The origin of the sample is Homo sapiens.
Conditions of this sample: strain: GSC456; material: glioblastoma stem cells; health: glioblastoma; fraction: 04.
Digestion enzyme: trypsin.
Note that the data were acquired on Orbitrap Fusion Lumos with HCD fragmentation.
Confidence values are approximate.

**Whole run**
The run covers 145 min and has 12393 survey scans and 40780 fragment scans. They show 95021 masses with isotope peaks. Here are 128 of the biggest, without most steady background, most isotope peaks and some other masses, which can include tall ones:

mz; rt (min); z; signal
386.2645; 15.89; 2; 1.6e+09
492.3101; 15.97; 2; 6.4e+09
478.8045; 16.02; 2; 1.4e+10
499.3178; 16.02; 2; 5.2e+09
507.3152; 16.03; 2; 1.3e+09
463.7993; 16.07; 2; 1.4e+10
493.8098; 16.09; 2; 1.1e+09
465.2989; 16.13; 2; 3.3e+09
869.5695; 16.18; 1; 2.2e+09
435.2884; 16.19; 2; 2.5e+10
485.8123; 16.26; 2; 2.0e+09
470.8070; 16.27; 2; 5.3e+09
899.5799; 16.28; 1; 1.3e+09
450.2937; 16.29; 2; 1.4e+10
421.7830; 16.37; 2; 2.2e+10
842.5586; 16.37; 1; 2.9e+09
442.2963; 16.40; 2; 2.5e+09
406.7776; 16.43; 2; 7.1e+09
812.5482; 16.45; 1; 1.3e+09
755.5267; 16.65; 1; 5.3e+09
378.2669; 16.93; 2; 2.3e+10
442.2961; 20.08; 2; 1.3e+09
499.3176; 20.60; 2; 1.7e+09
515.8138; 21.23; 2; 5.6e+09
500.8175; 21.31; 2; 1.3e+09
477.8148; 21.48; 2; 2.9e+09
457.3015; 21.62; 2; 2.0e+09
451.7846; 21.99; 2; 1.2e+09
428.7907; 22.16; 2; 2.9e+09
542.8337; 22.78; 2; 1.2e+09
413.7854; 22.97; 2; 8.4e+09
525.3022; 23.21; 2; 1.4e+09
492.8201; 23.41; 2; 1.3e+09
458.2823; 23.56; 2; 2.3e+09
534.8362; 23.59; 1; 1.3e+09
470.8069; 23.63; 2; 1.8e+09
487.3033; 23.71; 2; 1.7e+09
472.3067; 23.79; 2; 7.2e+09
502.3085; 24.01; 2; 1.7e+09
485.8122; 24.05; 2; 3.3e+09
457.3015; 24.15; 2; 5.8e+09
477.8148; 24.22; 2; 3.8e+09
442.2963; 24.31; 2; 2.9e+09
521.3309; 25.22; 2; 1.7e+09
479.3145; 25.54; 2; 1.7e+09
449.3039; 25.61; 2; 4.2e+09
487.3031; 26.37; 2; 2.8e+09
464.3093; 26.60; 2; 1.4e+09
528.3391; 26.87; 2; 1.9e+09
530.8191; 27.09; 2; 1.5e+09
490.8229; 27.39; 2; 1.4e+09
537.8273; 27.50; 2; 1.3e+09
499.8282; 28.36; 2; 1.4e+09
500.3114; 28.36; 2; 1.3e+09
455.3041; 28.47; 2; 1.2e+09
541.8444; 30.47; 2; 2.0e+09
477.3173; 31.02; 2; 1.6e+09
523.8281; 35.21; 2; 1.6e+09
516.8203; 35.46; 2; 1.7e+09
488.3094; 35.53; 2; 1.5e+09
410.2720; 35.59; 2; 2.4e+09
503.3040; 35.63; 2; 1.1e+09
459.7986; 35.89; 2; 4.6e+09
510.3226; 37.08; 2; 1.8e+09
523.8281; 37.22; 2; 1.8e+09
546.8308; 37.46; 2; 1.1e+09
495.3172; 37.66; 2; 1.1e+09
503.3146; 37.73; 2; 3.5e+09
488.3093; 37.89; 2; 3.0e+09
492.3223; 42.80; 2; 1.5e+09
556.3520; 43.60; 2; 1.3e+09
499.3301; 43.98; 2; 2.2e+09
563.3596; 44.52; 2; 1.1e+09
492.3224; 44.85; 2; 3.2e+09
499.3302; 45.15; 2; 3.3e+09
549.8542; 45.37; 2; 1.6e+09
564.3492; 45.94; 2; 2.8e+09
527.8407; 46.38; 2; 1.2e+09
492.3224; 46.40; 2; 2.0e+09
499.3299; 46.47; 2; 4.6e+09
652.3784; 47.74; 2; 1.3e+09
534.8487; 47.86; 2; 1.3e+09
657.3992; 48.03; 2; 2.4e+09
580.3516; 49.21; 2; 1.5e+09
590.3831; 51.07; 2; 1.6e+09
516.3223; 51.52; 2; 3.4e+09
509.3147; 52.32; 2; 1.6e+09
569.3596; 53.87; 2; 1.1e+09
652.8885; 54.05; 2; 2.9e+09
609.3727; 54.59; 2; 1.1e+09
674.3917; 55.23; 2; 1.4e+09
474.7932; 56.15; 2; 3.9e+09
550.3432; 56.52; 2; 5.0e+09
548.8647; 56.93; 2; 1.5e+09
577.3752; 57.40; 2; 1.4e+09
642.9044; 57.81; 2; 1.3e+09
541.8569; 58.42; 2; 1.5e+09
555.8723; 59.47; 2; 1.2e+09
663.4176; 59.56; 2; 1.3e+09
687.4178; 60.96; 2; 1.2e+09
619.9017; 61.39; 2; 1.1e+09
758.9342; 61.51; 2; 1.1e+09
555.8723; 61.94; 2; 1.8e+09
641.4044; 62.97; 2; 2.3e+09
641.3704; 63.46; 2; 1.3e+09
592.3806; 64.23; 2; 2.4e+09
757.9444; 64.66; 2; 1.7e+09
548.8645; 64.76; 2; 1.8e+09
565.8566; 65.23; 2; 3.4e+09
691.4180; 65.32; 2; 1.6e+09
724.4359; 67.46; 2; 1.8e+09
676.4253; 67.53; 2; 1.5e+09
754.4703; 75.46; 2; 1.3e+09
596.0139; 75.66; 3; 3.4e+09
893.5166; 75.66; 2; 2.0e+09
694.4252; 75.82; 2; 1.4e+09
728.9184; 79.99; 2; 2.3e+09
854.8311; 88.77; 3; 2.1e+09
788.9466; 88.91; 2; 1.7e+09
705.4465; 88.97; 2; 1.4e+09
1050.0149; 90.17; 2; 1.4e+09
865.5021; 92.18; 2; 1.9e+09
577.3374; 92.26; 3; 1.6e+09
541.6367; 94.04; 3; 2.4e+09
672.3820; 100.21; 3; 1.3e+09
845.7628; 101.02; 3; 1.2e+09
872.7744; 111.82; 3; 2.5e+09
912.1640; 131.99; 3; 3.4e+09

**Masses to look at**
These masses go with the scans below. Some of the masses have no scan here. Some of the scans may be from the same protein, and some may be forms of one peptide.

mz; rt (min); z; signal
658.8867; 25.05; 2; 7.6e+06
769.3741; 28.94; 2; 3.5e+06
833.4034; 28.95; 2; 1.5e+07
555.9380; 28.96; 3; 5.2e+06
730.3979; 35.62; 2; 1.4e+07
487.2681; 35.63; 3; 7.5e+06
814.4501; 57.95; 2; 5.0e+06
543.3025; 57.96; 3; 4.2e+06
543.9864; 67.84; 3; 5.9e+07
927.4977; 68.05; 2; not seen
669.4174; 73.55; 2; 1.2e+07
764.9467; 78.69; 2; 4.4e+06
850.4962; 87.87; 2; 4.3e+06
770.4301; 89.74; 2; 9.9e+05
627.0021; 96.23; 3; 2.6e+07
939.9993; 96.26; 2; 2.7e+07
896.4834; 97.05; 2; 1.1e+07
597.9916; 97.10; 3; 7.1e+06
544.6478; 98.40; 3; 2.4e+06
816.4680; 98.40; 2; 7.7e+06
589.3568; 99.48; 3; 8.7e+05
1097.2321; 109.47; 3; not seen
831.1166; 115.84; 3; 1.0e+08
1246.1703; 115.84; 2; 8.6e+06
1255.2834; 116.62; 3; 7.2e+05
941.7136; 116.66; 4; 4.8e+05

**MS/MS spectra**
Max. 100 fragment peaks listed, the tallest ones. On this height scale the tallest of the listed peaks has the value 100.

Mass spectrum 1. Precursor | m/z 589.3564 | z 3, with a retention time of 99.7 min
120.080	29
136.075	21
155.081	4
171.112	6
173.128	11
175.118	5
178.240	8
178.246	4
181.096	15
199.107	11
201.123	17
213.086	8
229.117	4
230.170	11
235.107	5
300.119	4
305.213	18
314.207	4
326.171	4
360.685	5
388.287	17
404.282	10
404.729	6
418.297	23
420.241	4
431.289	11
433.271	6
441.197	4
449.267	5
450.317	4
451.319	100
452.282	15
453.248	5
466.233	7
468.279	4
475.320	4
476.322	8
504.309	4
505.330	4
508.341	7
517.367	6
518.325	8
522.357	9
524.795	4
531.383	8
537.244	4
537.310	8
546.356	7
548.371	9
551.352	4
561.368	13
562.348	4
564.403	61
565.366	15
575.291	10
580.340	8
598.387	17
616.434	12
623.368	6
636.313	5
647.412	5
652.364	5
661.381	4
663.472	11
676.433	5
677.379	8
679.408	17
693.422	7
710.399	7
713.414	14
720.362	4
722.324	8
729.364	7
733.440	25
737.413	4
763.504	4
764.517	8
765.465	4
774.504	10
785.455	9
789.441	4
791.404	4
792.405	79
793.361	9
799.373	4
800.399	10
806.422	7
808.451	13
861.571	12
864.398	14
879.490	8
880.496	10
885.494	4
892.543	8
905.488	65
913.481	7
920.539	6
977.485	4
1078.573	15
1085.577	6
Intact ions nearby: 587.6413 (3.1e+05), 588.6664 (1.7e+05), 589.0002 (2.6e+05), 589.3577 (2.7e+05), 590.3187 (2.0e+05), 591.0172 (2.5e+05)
Interpreted peaks:
- 451.32: y1
- 564.40: y2
- 663.47: y3
- 764.52: y4
- 861.57: y5
- 431.29: y5(2+)
- 449.27: b2
- 562.35: b3
- 677.38: b4
- 792.41: b5
- 905.49: b6
- 1085.58: b8-H2O
- 314.21: internal TVL
- 326.17: internal DLP
- 441.20: internal DDLP
- 305.21: cleaved tag
Best candidate: [TMTpro]-GSIDDLPTVLK[TMTpro] - 0.99

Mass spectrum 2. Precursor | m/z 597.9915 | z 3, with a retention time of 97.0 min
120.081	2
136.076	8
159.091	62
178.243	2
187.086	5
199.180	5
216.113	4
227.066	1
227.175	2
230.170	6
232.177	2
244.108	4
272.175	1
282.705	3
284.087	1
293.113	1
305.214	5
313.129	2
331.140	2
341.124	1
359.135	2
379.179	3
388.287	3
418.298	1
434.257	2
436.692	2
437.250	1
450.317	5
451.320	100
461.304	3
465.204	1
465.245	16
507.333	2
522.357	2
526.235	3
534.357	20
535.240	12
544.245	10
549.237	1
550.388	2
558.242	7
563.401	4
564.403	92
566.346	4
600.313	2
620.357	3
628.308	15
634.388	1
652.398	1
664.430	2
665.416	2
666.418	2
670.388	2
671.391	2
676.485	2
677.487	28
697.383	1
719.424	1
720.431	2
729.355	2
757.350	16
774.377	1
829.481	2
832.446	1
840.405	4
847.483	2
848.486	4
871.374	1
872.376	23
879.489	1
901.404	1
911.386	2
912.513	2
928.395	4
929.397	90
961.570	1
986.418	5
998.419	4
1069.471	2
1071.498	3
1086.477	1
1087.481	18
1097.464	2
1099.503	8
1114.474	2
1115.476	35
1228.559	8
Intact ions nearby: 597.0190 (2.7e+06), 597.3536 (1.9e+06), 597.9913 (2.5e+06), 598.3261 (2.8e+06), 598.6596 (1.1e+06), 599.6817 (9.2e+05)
Interpreted peaks:
- 451.32: y1
- 564.40: y2
- 282.71: y2(2+)
- 677.49: y3
- 465.25: b1
- 628.31: b2
- 757.35: b3
- 872.38: b4
- 929.40: b5
- 1115.48: b6
- 1228.56: b7
- 911.39: b5-H2O
- 1097.46: b6-H2O
- 437.25: a1
- 600.31: a2
- 729.36: a3
- 901.40: a5
- 1087.48: a6
- 199.18: internal LI-CO
- 216.11: internal GW-CO
- 227.18: internal LI
- 244.11: internal GW
- 293.11: internal YE
- 359.14: internal DGW
- 136.08: immonium Y
- 159.09: immonium W
- 305.21: cleaved tag
Best candidate: [TMTpro]-C[Carbamidomethyl]YEDGWLIK[TMTpro] - 0.99

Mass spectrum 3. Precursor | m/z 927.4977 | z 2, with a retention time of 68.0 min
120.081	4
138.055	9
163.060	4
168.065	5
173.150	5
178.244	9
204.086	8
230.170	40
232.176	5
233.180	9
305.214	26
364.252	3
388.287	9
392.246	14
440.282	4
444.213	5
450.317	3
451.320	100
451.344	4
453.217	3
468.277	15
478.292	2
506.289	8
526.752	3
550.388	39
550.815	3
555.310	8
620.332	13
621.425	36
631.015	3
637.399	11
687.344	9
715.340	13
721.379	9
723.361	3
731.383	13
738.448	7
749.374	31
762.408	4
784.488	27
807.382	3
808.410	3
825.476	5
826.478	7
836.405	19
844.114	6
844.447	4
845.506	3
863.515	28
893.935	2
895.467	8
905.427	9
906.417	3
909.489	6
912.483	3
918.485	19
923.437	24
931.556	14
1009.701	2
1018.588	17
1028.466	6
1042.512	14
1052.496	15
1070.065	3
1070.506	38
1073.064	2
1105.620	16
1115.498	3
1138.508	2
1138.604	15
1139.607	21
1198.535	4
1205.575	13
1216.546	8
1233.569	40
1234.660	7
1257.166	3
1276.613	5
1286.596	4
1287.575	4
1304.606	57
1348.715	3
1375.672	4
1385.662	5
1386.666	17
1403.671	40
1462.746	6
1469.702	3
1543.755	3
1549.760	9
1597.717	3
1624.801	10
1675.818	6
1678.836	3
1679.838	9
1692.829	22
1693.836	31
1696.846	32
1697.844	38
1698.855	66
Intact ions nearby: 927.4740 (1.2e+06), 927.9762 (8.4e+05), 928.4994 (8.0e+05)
Interpreted peaks:
- 451.32: y1
- 550.39: y2
- 621.43: y3
- 784.49: y4
- 931.56: y5
- 1018.59: y6
- 1105.62: y7
- 1234.66: y8
- 1348.72: y9
- 1462.75: y10
- 392.25: b1
- 506.29: b2
- 620.33: b3
- 749.37: b4
- 836.41: b5
- 923.44: b6
- 1070.51: b7
- 1233.57: b8
- 1304.61: b9
- 1403.67: b10
- 723.36: y10-NH3(2+)
- 905.43: b6-H2O
- 906.42: b6-NH3
- 1052.50: b7-H2O
- 1216.55: b8-NH3
- 1286.60: b9-H2O
- 1287.58: b9-NH3
- 1385.66: b10-H2O
- 364.25: a1
- 478.29: a2
- 721.38: a4
- 808.41: a5
- 1042.51: a7
- 1205.58: a8
- 1276.61: a9
- 1375.67: a10
- 918.49: parent-H2O(2+)
- 120.08: immonium F
- 305.21: cleaved tag
Best candidate: [TMTpro]-SNNESSFYAVK[TMTpro] - 0.99
Further peaks fit a co-eluting peptide: [TMTpro]-YSC[Carbamidomethyl]PSESTWK[TMTpro]/2 at m/z 926.97, with b2 555.31, y2 637.40, b3 715.34, y3 738.45, y4 825.48, b6 1028.47, b7 1115.50, y7 1138.60

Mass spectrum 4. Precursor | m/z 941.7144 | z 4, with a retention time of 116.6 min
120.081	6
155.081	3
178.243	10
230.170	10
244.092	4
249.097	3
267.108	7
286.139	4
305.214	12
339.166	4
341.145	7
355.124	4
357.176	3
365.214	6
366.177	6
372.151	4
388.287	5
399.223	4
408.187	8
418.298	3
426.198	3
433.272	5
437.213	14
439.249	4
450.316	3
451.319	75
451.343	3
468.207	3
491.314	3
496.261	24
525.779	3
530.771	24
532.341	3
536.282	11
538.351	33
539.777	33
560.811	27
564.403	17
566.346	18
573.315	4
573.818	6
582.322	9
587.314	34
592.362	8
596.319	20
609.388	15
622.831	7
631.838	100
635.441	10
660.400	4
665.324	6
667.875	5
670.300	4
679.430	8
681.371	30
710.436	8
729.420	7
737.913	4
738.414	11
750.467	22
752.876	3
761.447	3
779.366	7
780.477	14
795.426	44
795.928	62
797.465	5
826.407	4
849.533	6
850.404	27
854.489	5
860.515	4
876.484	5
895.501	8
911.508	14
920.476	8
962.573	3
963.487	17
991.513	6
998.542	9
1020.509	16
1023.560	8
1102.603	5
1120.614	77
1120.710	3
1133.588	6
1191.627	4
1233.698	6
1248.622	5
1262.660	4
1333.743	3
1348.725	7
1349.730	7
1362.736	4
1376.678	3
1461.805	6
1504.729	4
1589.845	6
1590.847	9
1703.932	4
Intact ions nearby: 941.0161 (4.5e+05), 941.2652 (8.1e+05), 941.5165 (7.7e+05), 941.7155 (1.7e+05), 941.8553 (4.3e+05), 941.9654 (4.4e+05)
Interpreted peaks:
- 451.32: y1
- 538.35: y2
- 609.39: y3
- 710.44: y4
- 797.47: y5
- 854.49: y6
- 911.51: y7
- 998.54: y8
- 267.11: b2
- 366.18: b3
- 437.21: b4
- 536.28: b5
- 665.32: b6
- 779.37: b7
- 850.40: b8
- 963.49: b9
- 1020.51: b10
- 1133.59: b11
- 1248.62: b12
- 1376.68: b13
- 1504.73: b14
- 752.88: b14(2+)
- 826.41: b15(2+)
- 592.36: y3-NH3
- 249.10: b2-H2O
- 286.14: internal GLD
- 357.18: internal LDQ
- 372.15: internal DQQ
- 399.22: internal VAVE
- 120.08: immonium F
- 305.21: cleaved tag
Best candidate: [Acetyl]-SHVAVENALGLDQQFAGLDLNSSDNQSGGSTASK[TMTpro] - 0.99
Further peaks fit a co-eluting peptide: [TMTpro]-SVTHFDSLAVIDIPGADTLDK[TMTpro]/3 at m/z 941.52, with b2 491.31, y2 566.35, y3 679.43, b4 729.42, y4 780.48, b5 876.48, y5 895.50, b6 991.51, y7 1023.56, y8 1120.61, b8 1191.63, y9 1233.70, b9 1262.66, y10 1348.73, y11 1461.81, b12 1589.85

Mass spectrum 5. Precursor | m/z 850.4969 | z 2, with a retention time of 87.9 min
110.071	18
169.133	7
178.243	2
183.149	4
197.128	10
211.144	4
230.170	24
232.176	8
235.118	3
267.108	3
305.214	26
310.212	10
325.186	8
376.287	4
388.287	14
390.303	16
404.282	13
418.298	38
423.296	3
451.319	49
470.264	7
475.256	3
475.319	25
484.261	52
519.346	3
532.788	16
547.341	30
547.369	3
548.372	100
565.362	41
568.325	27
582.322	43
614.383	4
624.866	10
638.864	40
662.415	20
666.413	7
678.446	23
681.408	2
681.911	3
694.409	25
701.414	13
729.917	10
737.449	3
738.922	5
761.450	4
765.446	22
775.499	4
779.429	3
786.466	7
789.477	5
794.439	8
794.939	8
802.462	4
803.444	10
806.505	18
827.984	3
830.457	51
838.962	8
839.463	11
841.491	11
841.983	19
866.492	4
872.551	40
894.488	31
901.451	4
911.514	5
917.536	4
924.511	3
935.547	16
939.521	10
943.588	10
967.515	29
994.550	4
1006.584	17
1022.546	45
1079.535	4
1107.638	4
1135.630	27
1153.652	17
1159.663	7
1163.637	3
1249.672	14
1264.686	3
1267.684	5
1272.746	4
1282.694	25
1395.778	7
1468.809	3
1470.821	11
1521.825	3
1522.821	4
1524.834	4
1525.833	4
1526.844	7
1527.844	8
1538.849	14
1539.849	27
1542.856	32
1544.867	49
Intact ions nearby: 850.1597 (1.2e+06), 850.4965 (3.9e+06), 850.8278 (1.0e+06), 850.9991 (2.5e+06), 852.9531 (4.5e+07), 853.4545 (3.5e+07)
Interpreted peaks:
- 451.32: y1
- 565.36: y2
- 678.45: y3
- 806.51: y4
- 935.55: y5
- 1006.58: y6
- 1153.65: y7
- 1282.69: y8
- 418.30: b1
- 547.34: b2
- 694.41: b3
- 765.45: b4
- 894.49: b5
- 1022.55: b6
- 1135.63: b7
- 1249.67: b8
- 789.48: y4-NH3
- 917.54: y5-H2O
- 568.33: y7-H2O(2+)
- 1264.69: y8-H2O
- 390.30: a1
- 519.35: a2
- 666.41: a3
- 737.45: a4
- 866.49: a5
- 994.55: a6
- 1107.64: a7
- 841.49: parent-H2O(2+)
- 841.98: parent-NH3(2+)
- 305.21: cleaved tag
Best candidate: [TMTpro]-IEFAEQINK[TMTpro] - 0.99

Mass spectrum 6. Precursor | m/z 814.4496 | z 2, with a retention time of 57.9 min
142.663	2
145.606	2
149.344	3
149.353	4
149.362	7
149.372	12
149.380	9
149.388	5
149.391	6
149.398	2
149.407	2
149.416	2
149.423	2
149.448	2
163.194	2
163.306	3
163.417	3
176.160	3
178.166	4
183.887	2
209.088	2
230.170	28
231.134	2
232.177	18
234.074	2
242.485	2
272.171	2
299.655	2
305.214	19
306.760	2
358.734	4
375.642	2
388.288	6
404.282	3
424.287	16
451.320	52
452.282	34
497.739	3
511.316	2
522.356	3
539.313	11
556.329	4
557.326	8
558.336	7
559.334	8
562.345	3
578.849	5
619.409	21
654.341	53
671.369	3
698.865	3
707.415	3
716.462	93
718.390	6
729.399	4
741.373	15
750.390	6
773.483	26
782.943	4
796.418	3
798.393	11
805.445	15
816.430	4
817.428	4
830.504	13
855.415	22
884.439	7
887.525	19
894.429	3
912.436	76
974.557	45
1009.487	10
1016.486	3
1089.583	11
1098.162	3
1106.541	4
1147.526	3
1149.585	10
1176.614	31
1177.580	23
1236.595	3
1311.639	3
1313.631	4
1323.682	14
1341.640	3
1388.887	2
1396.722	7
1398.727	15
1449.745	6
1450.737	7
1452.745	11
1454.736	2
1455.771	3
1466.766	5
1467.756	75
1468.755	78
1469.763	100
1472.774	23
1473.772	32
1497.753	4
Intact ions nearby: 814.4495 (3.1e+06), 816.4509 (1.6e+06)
Interpreted peaks:
- 451.32: y1
- 522.36: y2
- 619.41: y3
- 716.46: y4
- 773.48: y5
- 830.50: y6
- 887.53: y7
- 974.56: y8
- 1089.58: y9
- 1176.61: y10
- 452.28: b1
- 539.31: b2
- 654.34: b3
- 741.37: b4
- 798.39: b5
- 855.42: b6
- 912.44: b7
- 1009.49: b8
- 1106.54: b9
- 1177.58: b10
- 894.43: b7-H2O
- 424.29: a1
- 511.32: a2
- 884.44: a7
- 1149.59: a10
- 805.45: parent-H2O(2+)
- 305.21: cleaved tag
Best candidate: [TMTpro]-FSDSGGGPPAK[TMTpro] - 0.99

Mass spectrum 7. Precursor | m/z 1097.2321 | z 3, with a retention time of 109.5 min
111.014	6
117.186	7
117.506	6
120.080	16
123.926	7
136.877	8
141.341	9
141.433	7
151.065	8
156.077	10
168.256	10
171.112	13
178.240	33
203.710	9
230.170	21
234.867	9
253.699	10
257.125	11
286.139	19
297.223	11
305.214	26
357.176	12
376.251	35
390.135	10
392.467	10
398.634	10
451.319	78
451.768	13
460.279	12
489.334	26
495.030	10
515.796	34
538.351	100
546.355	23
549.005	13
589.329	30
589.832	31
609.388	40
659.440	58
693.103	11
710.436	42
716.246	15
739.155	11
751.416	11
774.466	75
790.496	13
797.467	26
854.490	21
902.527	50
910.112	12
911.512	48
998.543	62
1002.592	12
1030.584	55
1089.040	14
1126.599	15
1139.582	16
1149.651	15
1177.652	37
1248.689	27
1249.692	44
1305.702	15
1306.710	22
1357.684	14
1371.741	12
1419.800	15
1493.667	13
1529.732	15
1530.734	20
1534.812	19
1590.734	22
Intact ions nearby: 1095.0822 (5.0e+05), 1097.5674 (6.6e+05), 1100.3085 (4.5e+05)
Relative to scan 4, this peptide measures about 474.15 Da lighter. Recurring here: that scan's y1, y2, y3, y4, y5, y6, y7 and y8. Shifted by that mass: scan 4's b8 to 376.25 (b1 here), b9 to 489.33 (b2 here), b10 to 546.36 (b3 here), b11 to 659.44 (b4 here), b12 to 774.47 (b5 here).
Interpreted peaks:
- 451.32: y1
- 538.35: y2
- 609.39: y3
- 710.44: y4
- 797.47: y5
- 854.49: y6
- 911.51: y7
- 998.54: y8
- 1126.60: y9
- 1529.73: y13
- 376.25: b1
- 489.33: b2
- 546.36: b3
- 659.44: b4
- 774.47: b5
- 902.53: b6
- 1030.58: b7
- 1177.65: b8
- 1248.69: b9
- 1305.70: b10
- 1002.59: a7
- 1149.65: a8
- 171.11: internal LG
- 257.13: internal QQ
- 286.14: internal GLD
- 357.18: internal LDQ
- 120.08: immonium F
- 305.21: cleaved tag
- 1306.71: b10 isotope
- 1530.73: y13 isotope
Best candidate: [TMTpro]-ALGLDQQFAGLDLNSSDNQSGGSTASK[TMTpro] - 0.99

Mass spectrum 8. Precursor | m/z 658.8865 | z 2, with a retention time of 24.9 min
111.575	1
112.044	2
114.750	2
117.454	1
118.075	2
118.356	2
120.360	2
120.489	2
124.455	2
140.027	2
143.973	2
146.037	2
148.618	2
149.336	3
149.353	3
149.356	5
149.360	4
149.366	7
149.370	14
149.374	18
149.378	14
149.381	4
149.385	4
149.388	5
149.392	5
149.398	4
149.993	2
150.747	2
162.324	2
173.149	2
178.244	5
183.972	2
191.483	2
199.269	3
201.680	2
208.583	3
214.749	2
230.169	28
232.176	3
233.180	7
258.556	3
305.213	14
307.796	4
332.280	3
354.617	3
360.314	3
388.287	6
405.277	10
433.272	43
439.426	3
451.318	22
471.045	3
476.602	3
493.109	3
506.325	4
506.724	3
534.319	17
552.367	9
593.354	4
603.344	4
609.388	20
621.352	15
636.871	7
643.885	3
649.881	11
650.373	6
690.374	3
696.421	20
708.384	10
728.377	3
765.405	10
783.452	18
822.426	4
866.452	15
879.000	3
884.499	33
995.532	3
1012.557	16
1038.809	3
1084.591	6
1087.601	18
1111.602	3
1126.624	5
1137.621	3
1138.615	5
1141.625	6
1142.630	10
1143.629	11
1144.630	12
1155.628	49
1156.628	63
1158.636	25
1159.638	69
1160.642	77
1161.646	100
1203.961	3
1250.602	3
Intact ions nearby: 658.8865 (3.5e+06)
Interpreted peaks:
- 451.32: y1
- 552.37: y2
- 609.39: y3
- 696.42: y4
- 783.45: y5
- 884.50: y6
- 433.27: b1
- 534.32: b2
- 621.35: b3
- 708.38: b4
- 765.41: b5
- 866.45: b6
- 603.34: b3-H2O
- 690.37: b4-H2O
- 405.28: a1
- 506.33: a2
- 593.35: a3
- 649.88: parent-H2O(2+)
- 650.37: parent-NH3(2+)
- 305.21: cleaved tag
Best candidate: [TMTpro]-QTSSGTK[TMTpro] - 0.99

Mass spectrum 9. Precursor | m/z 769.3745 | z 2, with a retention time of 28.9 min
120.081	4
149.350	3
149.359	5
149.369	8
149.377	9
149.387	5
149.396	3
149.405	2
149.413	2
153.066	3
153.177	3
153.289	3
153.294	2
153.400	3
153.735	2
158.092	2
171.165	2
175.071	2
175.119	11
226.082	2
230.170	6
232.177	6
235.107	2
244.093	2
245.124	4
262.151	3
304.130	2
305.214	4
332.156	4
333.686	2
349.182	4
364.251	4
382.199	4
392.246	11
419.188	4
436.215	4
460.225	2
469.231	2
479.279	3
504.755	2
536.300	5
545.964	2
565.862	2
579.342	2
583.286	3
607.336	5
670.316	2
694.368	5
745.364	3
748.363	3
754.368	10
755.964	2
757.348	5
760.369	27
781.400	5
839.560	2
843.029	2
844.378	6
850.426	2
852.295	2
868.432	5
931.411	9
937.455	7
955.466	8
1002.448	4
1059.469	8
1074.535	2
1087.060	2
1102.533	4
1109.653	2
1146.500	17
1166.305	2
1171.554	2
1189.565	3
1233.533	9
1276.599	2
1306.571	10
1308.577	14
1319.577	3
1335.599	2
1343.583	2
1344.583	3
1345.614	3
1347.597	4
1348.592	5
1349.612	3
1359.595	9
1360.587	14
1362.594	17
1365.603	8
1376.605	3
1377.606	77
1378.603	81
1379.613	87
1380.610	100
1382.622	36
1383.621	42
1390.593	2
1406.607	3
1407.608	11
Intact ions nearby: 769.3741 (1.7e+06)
Interpreted peaks:
- 175.12: y1
- 262.15: y2
- 349.18: y3
- 436.22: y4
- 583.29: y5
- 670.32: y6
- 757.35: y7
- 844.38: y8
- 931.41: y9
- 1002.45: y10
- 1059.47: y11
- 1146.50: y12
- 392.25: b1
- 479.28: b2
- 536.30: b3
- 607.34: b4
- 694.37: b5
- 781.40: b6
- 868.43: b7
- 955.47: b8
- 1102.53: b9
- 1189.57: b10
- 1276.60: b11
- 158.09: y1-NH3
- 245.12: y2-NH3
- 332.16: y3-NH3
- 419.19: y4-NH3
- 850.43: b7-H2O
- 937.46: b8-H2O
- 1171.55: b10-H2O
- 1345.61: b12-H2O
- 364.25: a1
- 579.34: a4
- 1074.54: a9
- 760.37: parent-H2O(2+)
- 120.08: immonium F
- 305.21: cleaved tag
Best candidate: [TMTpro]-SSGASSSSFSSSR - 0.99

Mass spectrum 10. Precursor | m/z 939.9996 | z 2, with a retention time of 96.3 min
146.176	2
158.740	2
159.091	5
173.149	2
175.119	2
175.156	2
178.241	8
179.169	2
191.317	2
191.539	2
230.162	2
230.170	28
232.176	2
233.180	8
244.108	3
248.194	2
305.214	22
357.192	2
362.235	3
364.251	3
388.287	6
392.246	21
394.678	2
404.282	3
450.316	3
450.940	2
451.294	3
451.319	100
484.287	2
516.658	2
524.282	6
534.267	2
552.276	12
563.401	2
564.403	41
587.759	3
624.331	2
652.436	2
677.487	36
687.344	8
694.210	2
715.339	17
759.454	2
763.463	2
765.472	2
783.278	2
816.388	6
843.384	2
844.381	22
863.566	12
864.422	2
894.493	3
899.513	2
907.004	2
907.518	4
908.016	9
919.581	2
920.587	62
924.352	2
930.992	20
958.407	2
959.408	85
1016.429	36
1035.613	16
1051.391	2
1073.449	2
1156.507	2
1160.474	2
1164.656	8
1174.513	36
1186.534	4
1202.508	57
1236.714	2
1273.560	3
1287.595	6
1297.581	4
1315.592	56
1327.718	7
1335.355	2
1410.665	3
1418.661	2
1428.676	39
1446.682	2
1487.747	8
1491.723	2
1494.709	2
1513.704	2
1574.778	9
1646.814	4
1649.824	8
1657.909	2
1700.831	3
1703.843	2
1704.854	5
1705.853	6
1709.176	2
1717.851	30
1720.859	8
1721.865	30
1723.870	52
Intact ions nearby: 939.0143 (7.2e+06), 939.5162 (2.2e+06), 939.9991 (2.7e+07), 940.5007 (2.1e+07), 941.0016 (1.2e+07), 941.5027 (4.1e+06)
Compared with scan 2, this peptide measures about 87.03 Da heavier. Shared peaks include scan 2's y1, y2 and y3. Shifted by that mass: that scan's b1 to 552.28 (b2 here), b2 to 715.34 (b3 here), b3 to 844.38 (b4 here), b4 to 959.41 (b5 here), b5 to 1016.43 (b6 here).
Interpreted peaks:
- 451.32: y1
- 564.40: y2
- 677.49: y3
- 863.57: y4
- 920.59: y5
- 1035.61: y6
- 1164.66: y7
- 1327.72: y8
- 1487.75: y9
- 392.25: b1
- 552.28: b2
- 715.34: b3
- 844.38: b4
- 959.41: b5
- 1016.43: b6
- 1202.51: b7
- 1315.59: b8
- 1428.68: b9
- 534.27: b2-H2O
- 1297.58: b8-H2O
- 1410.67: b9-H2O
- 364.25: a1
- 524.28: a2
- 687.34: a3
- 816.39: a4
- 1174.51: a7
- 1287.60: a8
- 930.99: parent-H2O(2+)
- 244.11: internal GW
- 357.19: internal GWL
- 159.09: immonium W
- 305.21: cleaved tag
Best candidate: [TMTpro]-SC[Carbamidomethyl]YEDGWLIK[TMTpro] - 0.99

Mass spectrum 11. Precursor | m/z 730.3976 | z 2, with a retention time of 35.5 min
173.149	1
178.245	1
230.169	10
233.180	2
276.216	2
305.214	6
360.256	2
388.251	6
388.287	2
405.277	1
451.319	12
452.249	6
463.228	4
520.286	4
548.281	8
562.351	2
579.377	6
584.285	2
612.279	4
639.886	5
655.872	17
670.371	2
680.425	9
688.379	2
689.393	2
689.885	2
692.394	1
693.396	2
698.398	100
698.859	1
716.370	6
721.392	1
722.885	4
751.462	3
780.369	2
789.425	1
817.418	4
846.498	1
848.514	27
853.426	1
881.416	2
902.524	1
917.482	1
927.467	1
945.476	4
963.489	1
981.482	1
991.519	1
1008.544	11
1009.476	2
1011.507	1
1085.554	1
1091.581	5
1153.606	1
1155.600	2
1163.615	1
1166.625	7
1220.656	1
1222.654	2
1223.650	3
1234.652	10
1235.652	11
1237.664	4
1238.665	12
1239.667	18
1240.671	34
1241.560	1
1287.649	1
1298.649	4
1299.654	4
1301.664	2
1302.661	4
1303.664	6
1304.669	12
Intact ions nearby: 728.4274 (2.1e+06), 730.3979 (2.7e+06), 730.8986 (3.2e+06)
Interpreted peaks:
- 451.32: y1
- 579.38: y2
- 680.43: y3
- 751.46: y4
- 848.51: y5
- 1008.54: y6
- 452.25: b1
- 612.28: b2
- 780.37: b4
- 881.42: b5
- 1009.48: b6
- 562.35: y2-NH3
- 991.52: y6-NH3
- 548.28: b2-CH4SO
- 716.37: b4-CH4SO
- 817.42: b5-CH4SO
- 945.48: b6-CH4SO
- 584.29: a2
- 853.43: a5
- 981.48: a6
- 698.40: parent-CH4SO(2+)
- 721.39: parent-H2O(2+)
- 305.21: cleaved tag
Best candidate: [TMTpro]-M[Oxidation]C[Carbamidomethyl]PATQK[TMTpro] - 0.99

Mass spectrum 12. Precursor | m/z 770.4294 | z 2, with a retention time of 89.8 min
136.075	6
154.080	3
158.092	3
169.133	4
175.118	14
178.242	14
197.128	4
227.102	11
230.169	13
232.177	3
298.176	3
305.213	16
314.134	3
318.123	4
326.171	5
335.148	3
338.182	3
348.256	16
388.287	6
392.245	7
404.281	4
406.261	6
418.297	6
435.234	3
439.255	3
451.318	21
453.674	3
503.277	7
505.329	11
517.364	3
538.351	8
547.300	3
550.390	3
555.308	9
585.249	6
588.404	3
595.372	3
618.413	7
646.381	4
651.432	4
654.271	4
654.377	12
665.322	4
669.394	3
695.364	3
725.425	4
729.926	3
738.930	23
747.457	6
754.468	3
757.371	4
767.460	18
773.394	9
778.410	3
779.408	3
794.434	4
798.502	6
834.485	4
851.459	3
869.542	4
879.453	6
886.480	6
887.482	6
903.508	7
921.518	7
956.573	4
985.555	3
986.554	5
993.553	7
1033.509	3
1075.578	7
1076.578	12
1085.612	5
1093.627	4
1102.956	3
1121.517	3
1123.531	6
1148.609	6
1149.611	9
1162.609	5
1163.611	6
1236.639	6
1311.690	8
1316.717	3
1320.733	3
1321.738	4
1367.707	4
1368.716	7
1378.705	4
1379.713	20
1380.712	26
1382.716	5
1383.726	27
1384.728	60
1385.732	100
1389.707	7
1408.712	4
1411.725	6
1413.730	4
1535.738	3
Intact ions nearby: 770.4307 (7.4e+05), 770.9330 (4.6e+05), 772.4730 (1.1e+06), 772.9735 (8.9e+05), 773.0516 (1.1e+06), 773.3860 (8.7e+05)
Interpreted peaks:
- 175.12: y1
- 335.15: y2
- 547.30: y4
- 773.39: y6
- 886.48: y7
- 985.56: y8
- 1148.61: y9
- 392.25: b1
- 555.31: b2
- 654.38: b3
- 767.46: b4
- 993.55: b6
- 158.09: y1-NH3
- 318.12: y2-NH3
- 435.23: y7-NH3(2+)
- 136.08: immonium Y
- 305.21: cleaved tag
- 887.48: y7 isotope
Best candidate: [TMTpro]-SYVLPEVIC[Carbamidomethyl]R - 0.90

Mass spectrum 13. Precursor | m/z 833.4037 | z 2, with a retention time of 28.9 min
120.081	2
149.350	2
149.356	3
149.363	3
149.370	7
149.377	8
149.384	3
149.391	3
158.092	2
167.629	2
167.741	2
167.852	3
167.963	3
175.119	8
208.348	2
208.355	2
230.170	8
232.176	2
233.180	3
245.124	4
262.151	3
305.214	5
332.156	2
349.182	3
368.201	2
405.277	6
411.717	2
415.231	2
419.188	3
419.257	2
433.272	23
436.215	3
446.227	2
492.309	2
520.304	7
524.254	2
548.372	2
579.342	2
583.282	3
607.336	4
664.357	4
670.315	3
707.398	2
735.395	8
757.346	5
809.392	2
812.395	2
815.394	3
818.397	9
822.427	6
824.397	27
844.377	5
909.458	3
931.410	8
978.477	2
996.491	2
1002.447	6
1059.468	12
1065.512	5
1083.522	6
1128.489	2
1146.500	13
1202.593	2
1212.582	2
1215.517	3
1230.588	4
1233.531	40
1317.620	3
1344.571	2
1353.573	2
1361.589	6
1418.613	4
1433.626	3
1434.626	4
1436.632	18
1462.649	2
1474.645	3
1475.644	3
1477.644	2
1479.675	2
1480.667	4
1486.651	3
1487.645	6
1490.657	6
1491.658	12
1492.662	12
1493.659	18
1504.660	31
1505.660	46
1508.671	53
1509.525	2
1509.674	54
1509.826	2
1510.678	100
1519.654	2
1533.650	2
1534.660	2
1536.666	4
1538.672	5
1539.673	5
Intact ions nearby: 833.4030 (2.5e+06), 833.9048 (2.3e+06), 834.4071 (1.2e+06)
Against scan 9, the neutral mass is about 128.06 Da heavier. The two peak together, so the shorter may have broken off the longer in the ion source. The peaks in common include scan 9's y5, y6, y7, y8, y9, y10, y11 and y12. Shifted by that mass: that scan's b1 to 520.30 (b2 here), b2 to 607.34 (b3 here), b3 to 664.36 (b4 here), b4 to 735.40 (b5 here), b5 to 822.43 (b6 here).
Interpreted peaks:
- 175.12: y1
- 262.15: y2
- 349.18: y3
- 436.22: y4
- 583.28: y5
- 670.32: y6
- 757.35: y7
- 844.38: y8
- 931.41: y9
- 1002.45: y10
- 1059.47: y11
- 1146.50: y12
- 1233.53: y13
- 433.27: b1
- 520.30: b2
- 607.34: b3
- 664.36: b4
- 735.40: b5
- 822.43: b6
- 909.46: b7
- 996.49: b8
- 1083.52: b9
- 1230.59: b10
- 1317.62: b11
- 158.09: y1-NH3
- 245.12: y2-NH3
- 332.16: y3-NH3
- 419.19: y4-NH3
- 1128.49: y12-H2O
- 1215.52: y13-H2O
- 978.48: b8-H2O
- 1065.51: b9-H2O
- 1212.58: b10-H2O
- 405.28: a1
- 492.31: a2
- 579.34: a3
- 707.40: a5
- 1202.59: a10
- 824.40: parent-H2O(2+)
- 120.08: immonium F
- 305.21: cleaved tag
Best candidate: [TMTpro]-QSSGASSSSFSSSR - 0.99

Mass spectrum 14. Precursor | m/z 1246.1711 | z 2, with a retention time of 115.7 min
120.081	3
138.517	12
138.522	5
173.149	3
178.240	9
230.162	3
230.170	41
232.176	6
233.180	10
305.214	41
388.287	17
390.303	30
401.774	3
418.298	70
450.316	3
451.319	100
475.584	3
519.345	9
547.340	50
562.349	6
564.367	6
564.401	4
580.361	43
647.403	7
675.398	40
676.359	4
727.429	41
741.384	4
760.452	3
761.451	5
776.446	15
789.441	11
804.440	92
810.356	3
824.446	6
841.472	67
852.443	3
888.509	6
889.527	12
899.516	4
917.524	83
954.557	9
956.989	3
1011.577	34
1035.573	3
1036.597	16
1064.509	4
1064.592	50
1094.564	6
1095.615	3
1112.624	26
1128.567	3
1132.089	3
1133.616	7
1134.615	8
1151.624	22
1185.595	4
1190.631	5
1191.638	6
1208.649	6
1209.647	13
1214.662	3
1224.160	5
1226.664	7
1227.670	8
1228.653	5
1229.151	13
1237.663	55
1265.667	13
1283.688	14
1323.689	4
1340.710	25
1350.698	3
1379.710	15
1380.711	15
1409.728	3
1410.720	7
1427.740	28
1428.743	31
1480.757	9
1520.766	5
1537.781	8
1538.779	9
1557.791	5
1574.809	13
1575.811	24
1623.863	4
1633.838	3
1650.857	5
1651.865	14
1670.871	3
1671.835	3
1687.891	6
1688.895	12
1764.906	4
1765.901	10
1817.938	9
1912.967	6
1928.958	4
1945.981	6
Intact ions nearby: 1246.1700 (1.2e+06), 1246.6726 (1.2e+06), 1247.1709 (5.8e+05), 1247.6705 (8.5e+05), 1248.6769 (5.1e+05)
Interpreted peaks:
- 451.32: y1
- 580.36: y2
- 727.43: y3
- 841.47: y4
- 954.56: y5
- 1011.58: y6
- 1112.62: y7
- 1226.66: y8
- 1283.69: y9
- 1340.71: y10
- 1427.74: y11
- 1574.81: y12
- 1687.89: y13
- 418.30: b1
- 547.34: b2
- 675.40: b3
- 804.44: b4
- 917.52: b5
- 1064.59: b6
- 1151.62: b7
- 1208.65: b8
- 1265.67: b9
- 1379.71: b10
- 1480.76: b11
- 1537.78: b12
- 1650.86: b13
- 1764.91: b14
- 562.35: y2-H2O
- 824.45: y4-NH3
- 1209.65: y8-NH3
- 1323.69: y10-NH3
- 1409.73: y11-H2O
- 1410.72: y11-NH3
- 1557.79: y12-NH3
- 1670.87: y13-NH3
- 899.52: b5-H2O
- 1133.62: b7-H2O
- 1190.63: b8-H2O
- 1633.84: b13-NH3
- 390.30: a1
- 519.35: a2
- 647.40: a3
- 776.45: a4
- 889.53: a5
- 1036.60: a6
- 1237.66: parent-NH3(2+)
- 120.08: immonium F
- 305.21: cleaved tag
- 1134.62: b7-H2O isotope
- 1191.64: b8-H2O isotope
- 1227.67: y8 isotope
- 1380.71: b10 isotope
- 1428.74: y11 isotope
- 1538.78: b12 isotope
- 1575.81: y12 isotope
- 1688.90: y13 isotope
Best candidate: [TMTpro]-LEQELFSGGNTGINFEK[TMTpro] - 0.99

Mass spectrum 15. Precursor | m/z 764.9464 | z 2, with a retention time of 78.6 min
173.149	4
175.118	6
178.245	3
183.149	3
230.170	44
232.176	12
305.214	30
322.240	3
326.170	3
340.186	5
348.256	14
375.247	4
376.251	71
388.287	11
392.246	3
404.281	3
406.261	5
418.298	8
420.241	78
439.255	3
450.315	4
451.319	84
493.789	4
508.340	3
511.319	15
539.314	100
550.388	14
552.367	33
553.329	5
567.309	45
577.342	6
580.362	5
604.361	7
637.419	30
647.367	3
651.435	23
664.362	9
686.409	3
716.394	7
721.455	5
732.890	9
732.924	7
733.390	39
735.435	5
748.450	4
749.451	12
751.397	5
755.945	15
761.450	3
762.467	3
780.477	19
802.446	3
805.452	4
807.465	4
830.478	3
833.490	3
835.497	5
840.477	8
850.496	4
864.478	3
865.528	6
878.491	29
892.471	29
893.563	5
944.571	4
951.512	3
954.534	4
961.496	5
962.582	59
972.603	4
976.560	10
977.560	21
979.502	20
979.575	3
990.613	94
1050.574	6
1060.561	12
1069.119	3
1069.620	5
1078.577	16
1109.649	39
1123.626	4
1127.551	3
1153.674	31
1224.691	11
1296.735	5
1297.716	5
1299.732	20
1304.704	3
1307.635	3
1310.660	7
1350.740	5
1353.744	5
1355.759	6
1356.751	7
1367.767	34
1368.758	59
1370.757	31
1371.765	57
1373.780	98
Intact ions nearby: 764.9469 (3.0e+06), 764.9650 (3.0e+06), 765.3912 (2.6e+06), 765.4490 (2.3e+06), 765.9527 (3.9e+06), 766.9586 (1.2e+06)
Interpreted peaks:
- 451.32: y1
- 550.39: y2
- 637.42: y3
- 865.53: y5
- 962.58: y6
- 1109.65: y7
- 420.24: b1
- 567.31: b2
- 664.36: b3
- 892.47: b5
- 979.50: b6
- 1078.58: b7
- 748.45: y4-H2O
- 944.57: y6-H2O
- 961.50: b6-H2O
- 1060.56: b7-H2O
- 392.25: a1
- 539.31: a2
- 864.48: a5
- 951.51: a6
- 1050.57: a7
- 755.95: parent-H2O(2+)
- 326.17: internal PVE
- 305.21: cleaved tag
Best candidate: [TMTpro]-DFPVESVK[TMTpro] - 0.99
Further peaks fit a co-eluting peptide: [TMTpro]-AYPLEVTK[TMTpro]/2 at m/z 764.97, with y2 552.37, y3 651.44, b4 749.45, y4 780.48, b5 878.49, y5 893.56, b6 977.56, y6 990.61, y7 1153.67

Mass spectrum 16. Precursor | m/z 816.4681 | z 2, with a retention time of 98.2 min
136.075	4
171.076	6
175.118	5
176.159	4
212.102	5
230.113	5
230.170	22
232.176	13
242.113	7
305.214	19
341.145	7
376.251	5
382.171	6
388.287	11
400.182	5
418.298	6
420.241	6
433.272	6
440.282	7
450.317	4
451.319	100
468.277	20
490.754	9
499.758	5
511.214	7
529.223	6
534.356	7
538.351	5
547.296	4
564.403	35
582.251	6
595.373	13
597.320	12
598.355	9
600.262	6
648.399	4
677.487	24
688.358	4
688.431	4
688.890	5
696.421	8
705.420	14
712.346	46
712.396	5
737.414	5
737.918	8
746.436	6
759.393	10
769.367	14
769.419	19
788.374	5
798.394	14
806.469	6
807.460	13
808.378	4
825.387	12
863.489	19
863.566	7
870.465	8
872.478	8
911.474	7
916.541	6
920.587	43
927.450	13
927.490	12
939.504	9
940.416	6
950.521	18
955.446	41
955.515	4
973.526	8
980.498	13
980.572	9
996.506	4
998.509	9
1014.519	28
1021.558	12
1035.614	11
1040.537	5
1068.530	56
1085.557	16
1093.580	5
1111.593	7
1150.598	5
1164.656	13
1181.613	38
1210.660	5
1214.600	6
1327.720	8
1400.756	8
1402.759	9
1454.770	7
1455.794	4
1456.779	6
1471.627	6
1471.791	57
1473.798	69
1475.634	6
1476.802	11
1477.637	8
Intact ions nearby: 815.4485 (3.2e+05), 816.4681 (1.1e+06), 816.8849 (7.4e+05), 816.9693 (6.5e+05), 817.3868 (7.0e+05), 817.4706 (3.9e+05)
Against scan 2, the neutral mass is about 160.03 Da lighter. Shared peaks include that scan's y1, y2 and y3. Shifted by that mass: that scan's b2 to 468.28 (b1 here), b3 to 597.32 (b2 here), b4 to 712.35 (b3 here), b5 to 769.37 (b4 here), b6 to 955.45 (b5 here).
Interpreted peaks:
- 451.32: y1
- 564.40: y2
- 677.49: y3
- 863.57: y4
- 920.59: y5
- 1035.61: y6
- 1164.66: y7
- 468.28: b1
- 597.32: b2
- 712.35: b3
- 769.37: b4
- 955.45: b5
- 1068.53: b6
- 1181.61: b7
- 440.28: a1
- 927.45: a5
- 1040.54: a6
- 807.46: parent-H2O(2+)
- 136.08: immonium Y
- 305.21: cleaved tag
Best candidate: [TMTpro]-YEDGWLIK[TMTpro] - 0.99

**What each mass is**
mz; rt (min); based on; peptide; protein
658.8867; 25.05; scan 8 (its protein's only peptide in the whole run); [TMTpro]-QTSSGTK[TMTpro]; SRSF12 (rests on one peptide)
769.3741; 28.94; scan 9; [TMTpro]-SSGASSSSFSSSR; DDX3X
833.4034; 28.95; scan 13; [TMTpro]-QSSGASSSSFSSSR; DDX3X
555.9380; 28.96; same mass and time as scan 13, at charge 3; [TMTpro]-QSSGASSSSFSSSR; DDX3X
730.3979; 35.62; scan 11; [TMTpro]-M[Oxidation]C[Carbamidomethyl]PATQK[TMTpro]; PNN
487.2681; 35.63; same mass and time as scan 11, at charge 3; [TMTpro]-M[Oxidation]C[Carbamidomethyl]PATQK[TMTpro]; PNN
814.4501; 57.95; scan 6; [TMTpro]-FSDSGGGPPAK[TMTpro]; PNN
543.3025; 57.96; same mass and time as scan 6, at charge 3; [TMTpro]-FSDSGGGPPAK[TMTpro]; PNN
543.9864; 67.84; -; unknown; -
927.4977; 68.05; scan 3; [TMTpro]-SNNESSFYAVK[TMTpro]; PRPF39
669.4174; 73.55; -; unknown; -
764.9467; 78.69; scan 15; [TMTpro]-DFPVESVK[TMTpro]; PNN
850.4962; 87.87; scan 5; [TMTpro]-IEFAEQINK[TMTpro]; PNN
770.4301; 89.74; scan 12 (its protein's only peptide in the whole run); [TMTpro]-SYVLPEVIC[Carbamidomethyl]R; POLE (rests on one peptide)
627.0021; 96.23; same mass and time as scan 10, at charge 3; [TMTpro]-SC[Carbamidomethyl]YEDGWLIK[TMTpro]; GCSH
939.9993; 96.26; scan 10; [TMTpro]-SC[Carbamidomethyl]YEDGWLIK[TMTpro]; GCSH
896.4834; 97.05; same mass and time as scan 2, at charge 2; [TMTpro]-C[Carbamidomethyl]YEDGWLIK[TMTpro]; GCSH
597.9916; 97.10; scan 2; [TMTpro]-C[Carbamidomethyl]YEDGWLIK[TMTpro]; GCSH
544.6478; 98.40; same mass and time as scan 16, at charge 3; [TMTpro]-YEDGWLIK[TMTpro]; GCSH
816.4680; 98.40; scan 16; [TMTpro]-YEDGWLIK[TMTpro]; GCSH
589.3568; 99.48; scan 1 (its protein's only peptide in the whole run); [TMTpro]-GSIDDLPTVLK[TMTpro]; URB2 (rests on one peptide)
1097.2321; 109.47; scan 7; [TMTpro]-ALGLDQQFAGLDLNSSDNQSGGSTASK[TMTpro]; DDX3X
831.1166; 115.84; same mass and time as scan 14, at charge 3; [TMTpro]-LEQELFSGGNTGINFEK[TMTpro]; DDX3X (or a close relative)
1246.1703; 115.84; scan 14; [TMTpro]-LEQELFSGGNTGINFEK[TMTpro]; DDX3X (or a close relative)
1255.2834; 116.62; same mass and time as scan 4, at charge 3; [Acetyl]-SHVAVENALGLDQQFAGLDLNSSDNQSGGSTASK[TMTpro]; DDX3X
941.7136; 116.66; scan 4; [Acetyl]-SHVAVENALGLDQQFAGLDLNSSDNQSGGSTASK[TMTpro]; DDX3X

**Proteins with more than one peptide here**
- Scans 2, 10 and 16: 3 peptides of Glycine cleavage system H protein, mitochondrial (GCSH, P23434). These scans cover residues 137-146 of its 173 residues.
- Scans 4, 7, 9, 13 and 14: 5 peptides of ATP-dependent RNA helicase DDX3X (DDX3X, O00571). These scans cover residues 2-35, 146-162 and 604-617 of its 662 residues. 1 of the peptides could also come from a close relative.
- Scans 5, 6, 11 and 15: 4 peptides of Pinin (PNN, Q9H307). These scans cover residues 65-75, 248-254, 272-280 and 529-536 of its 717 residues.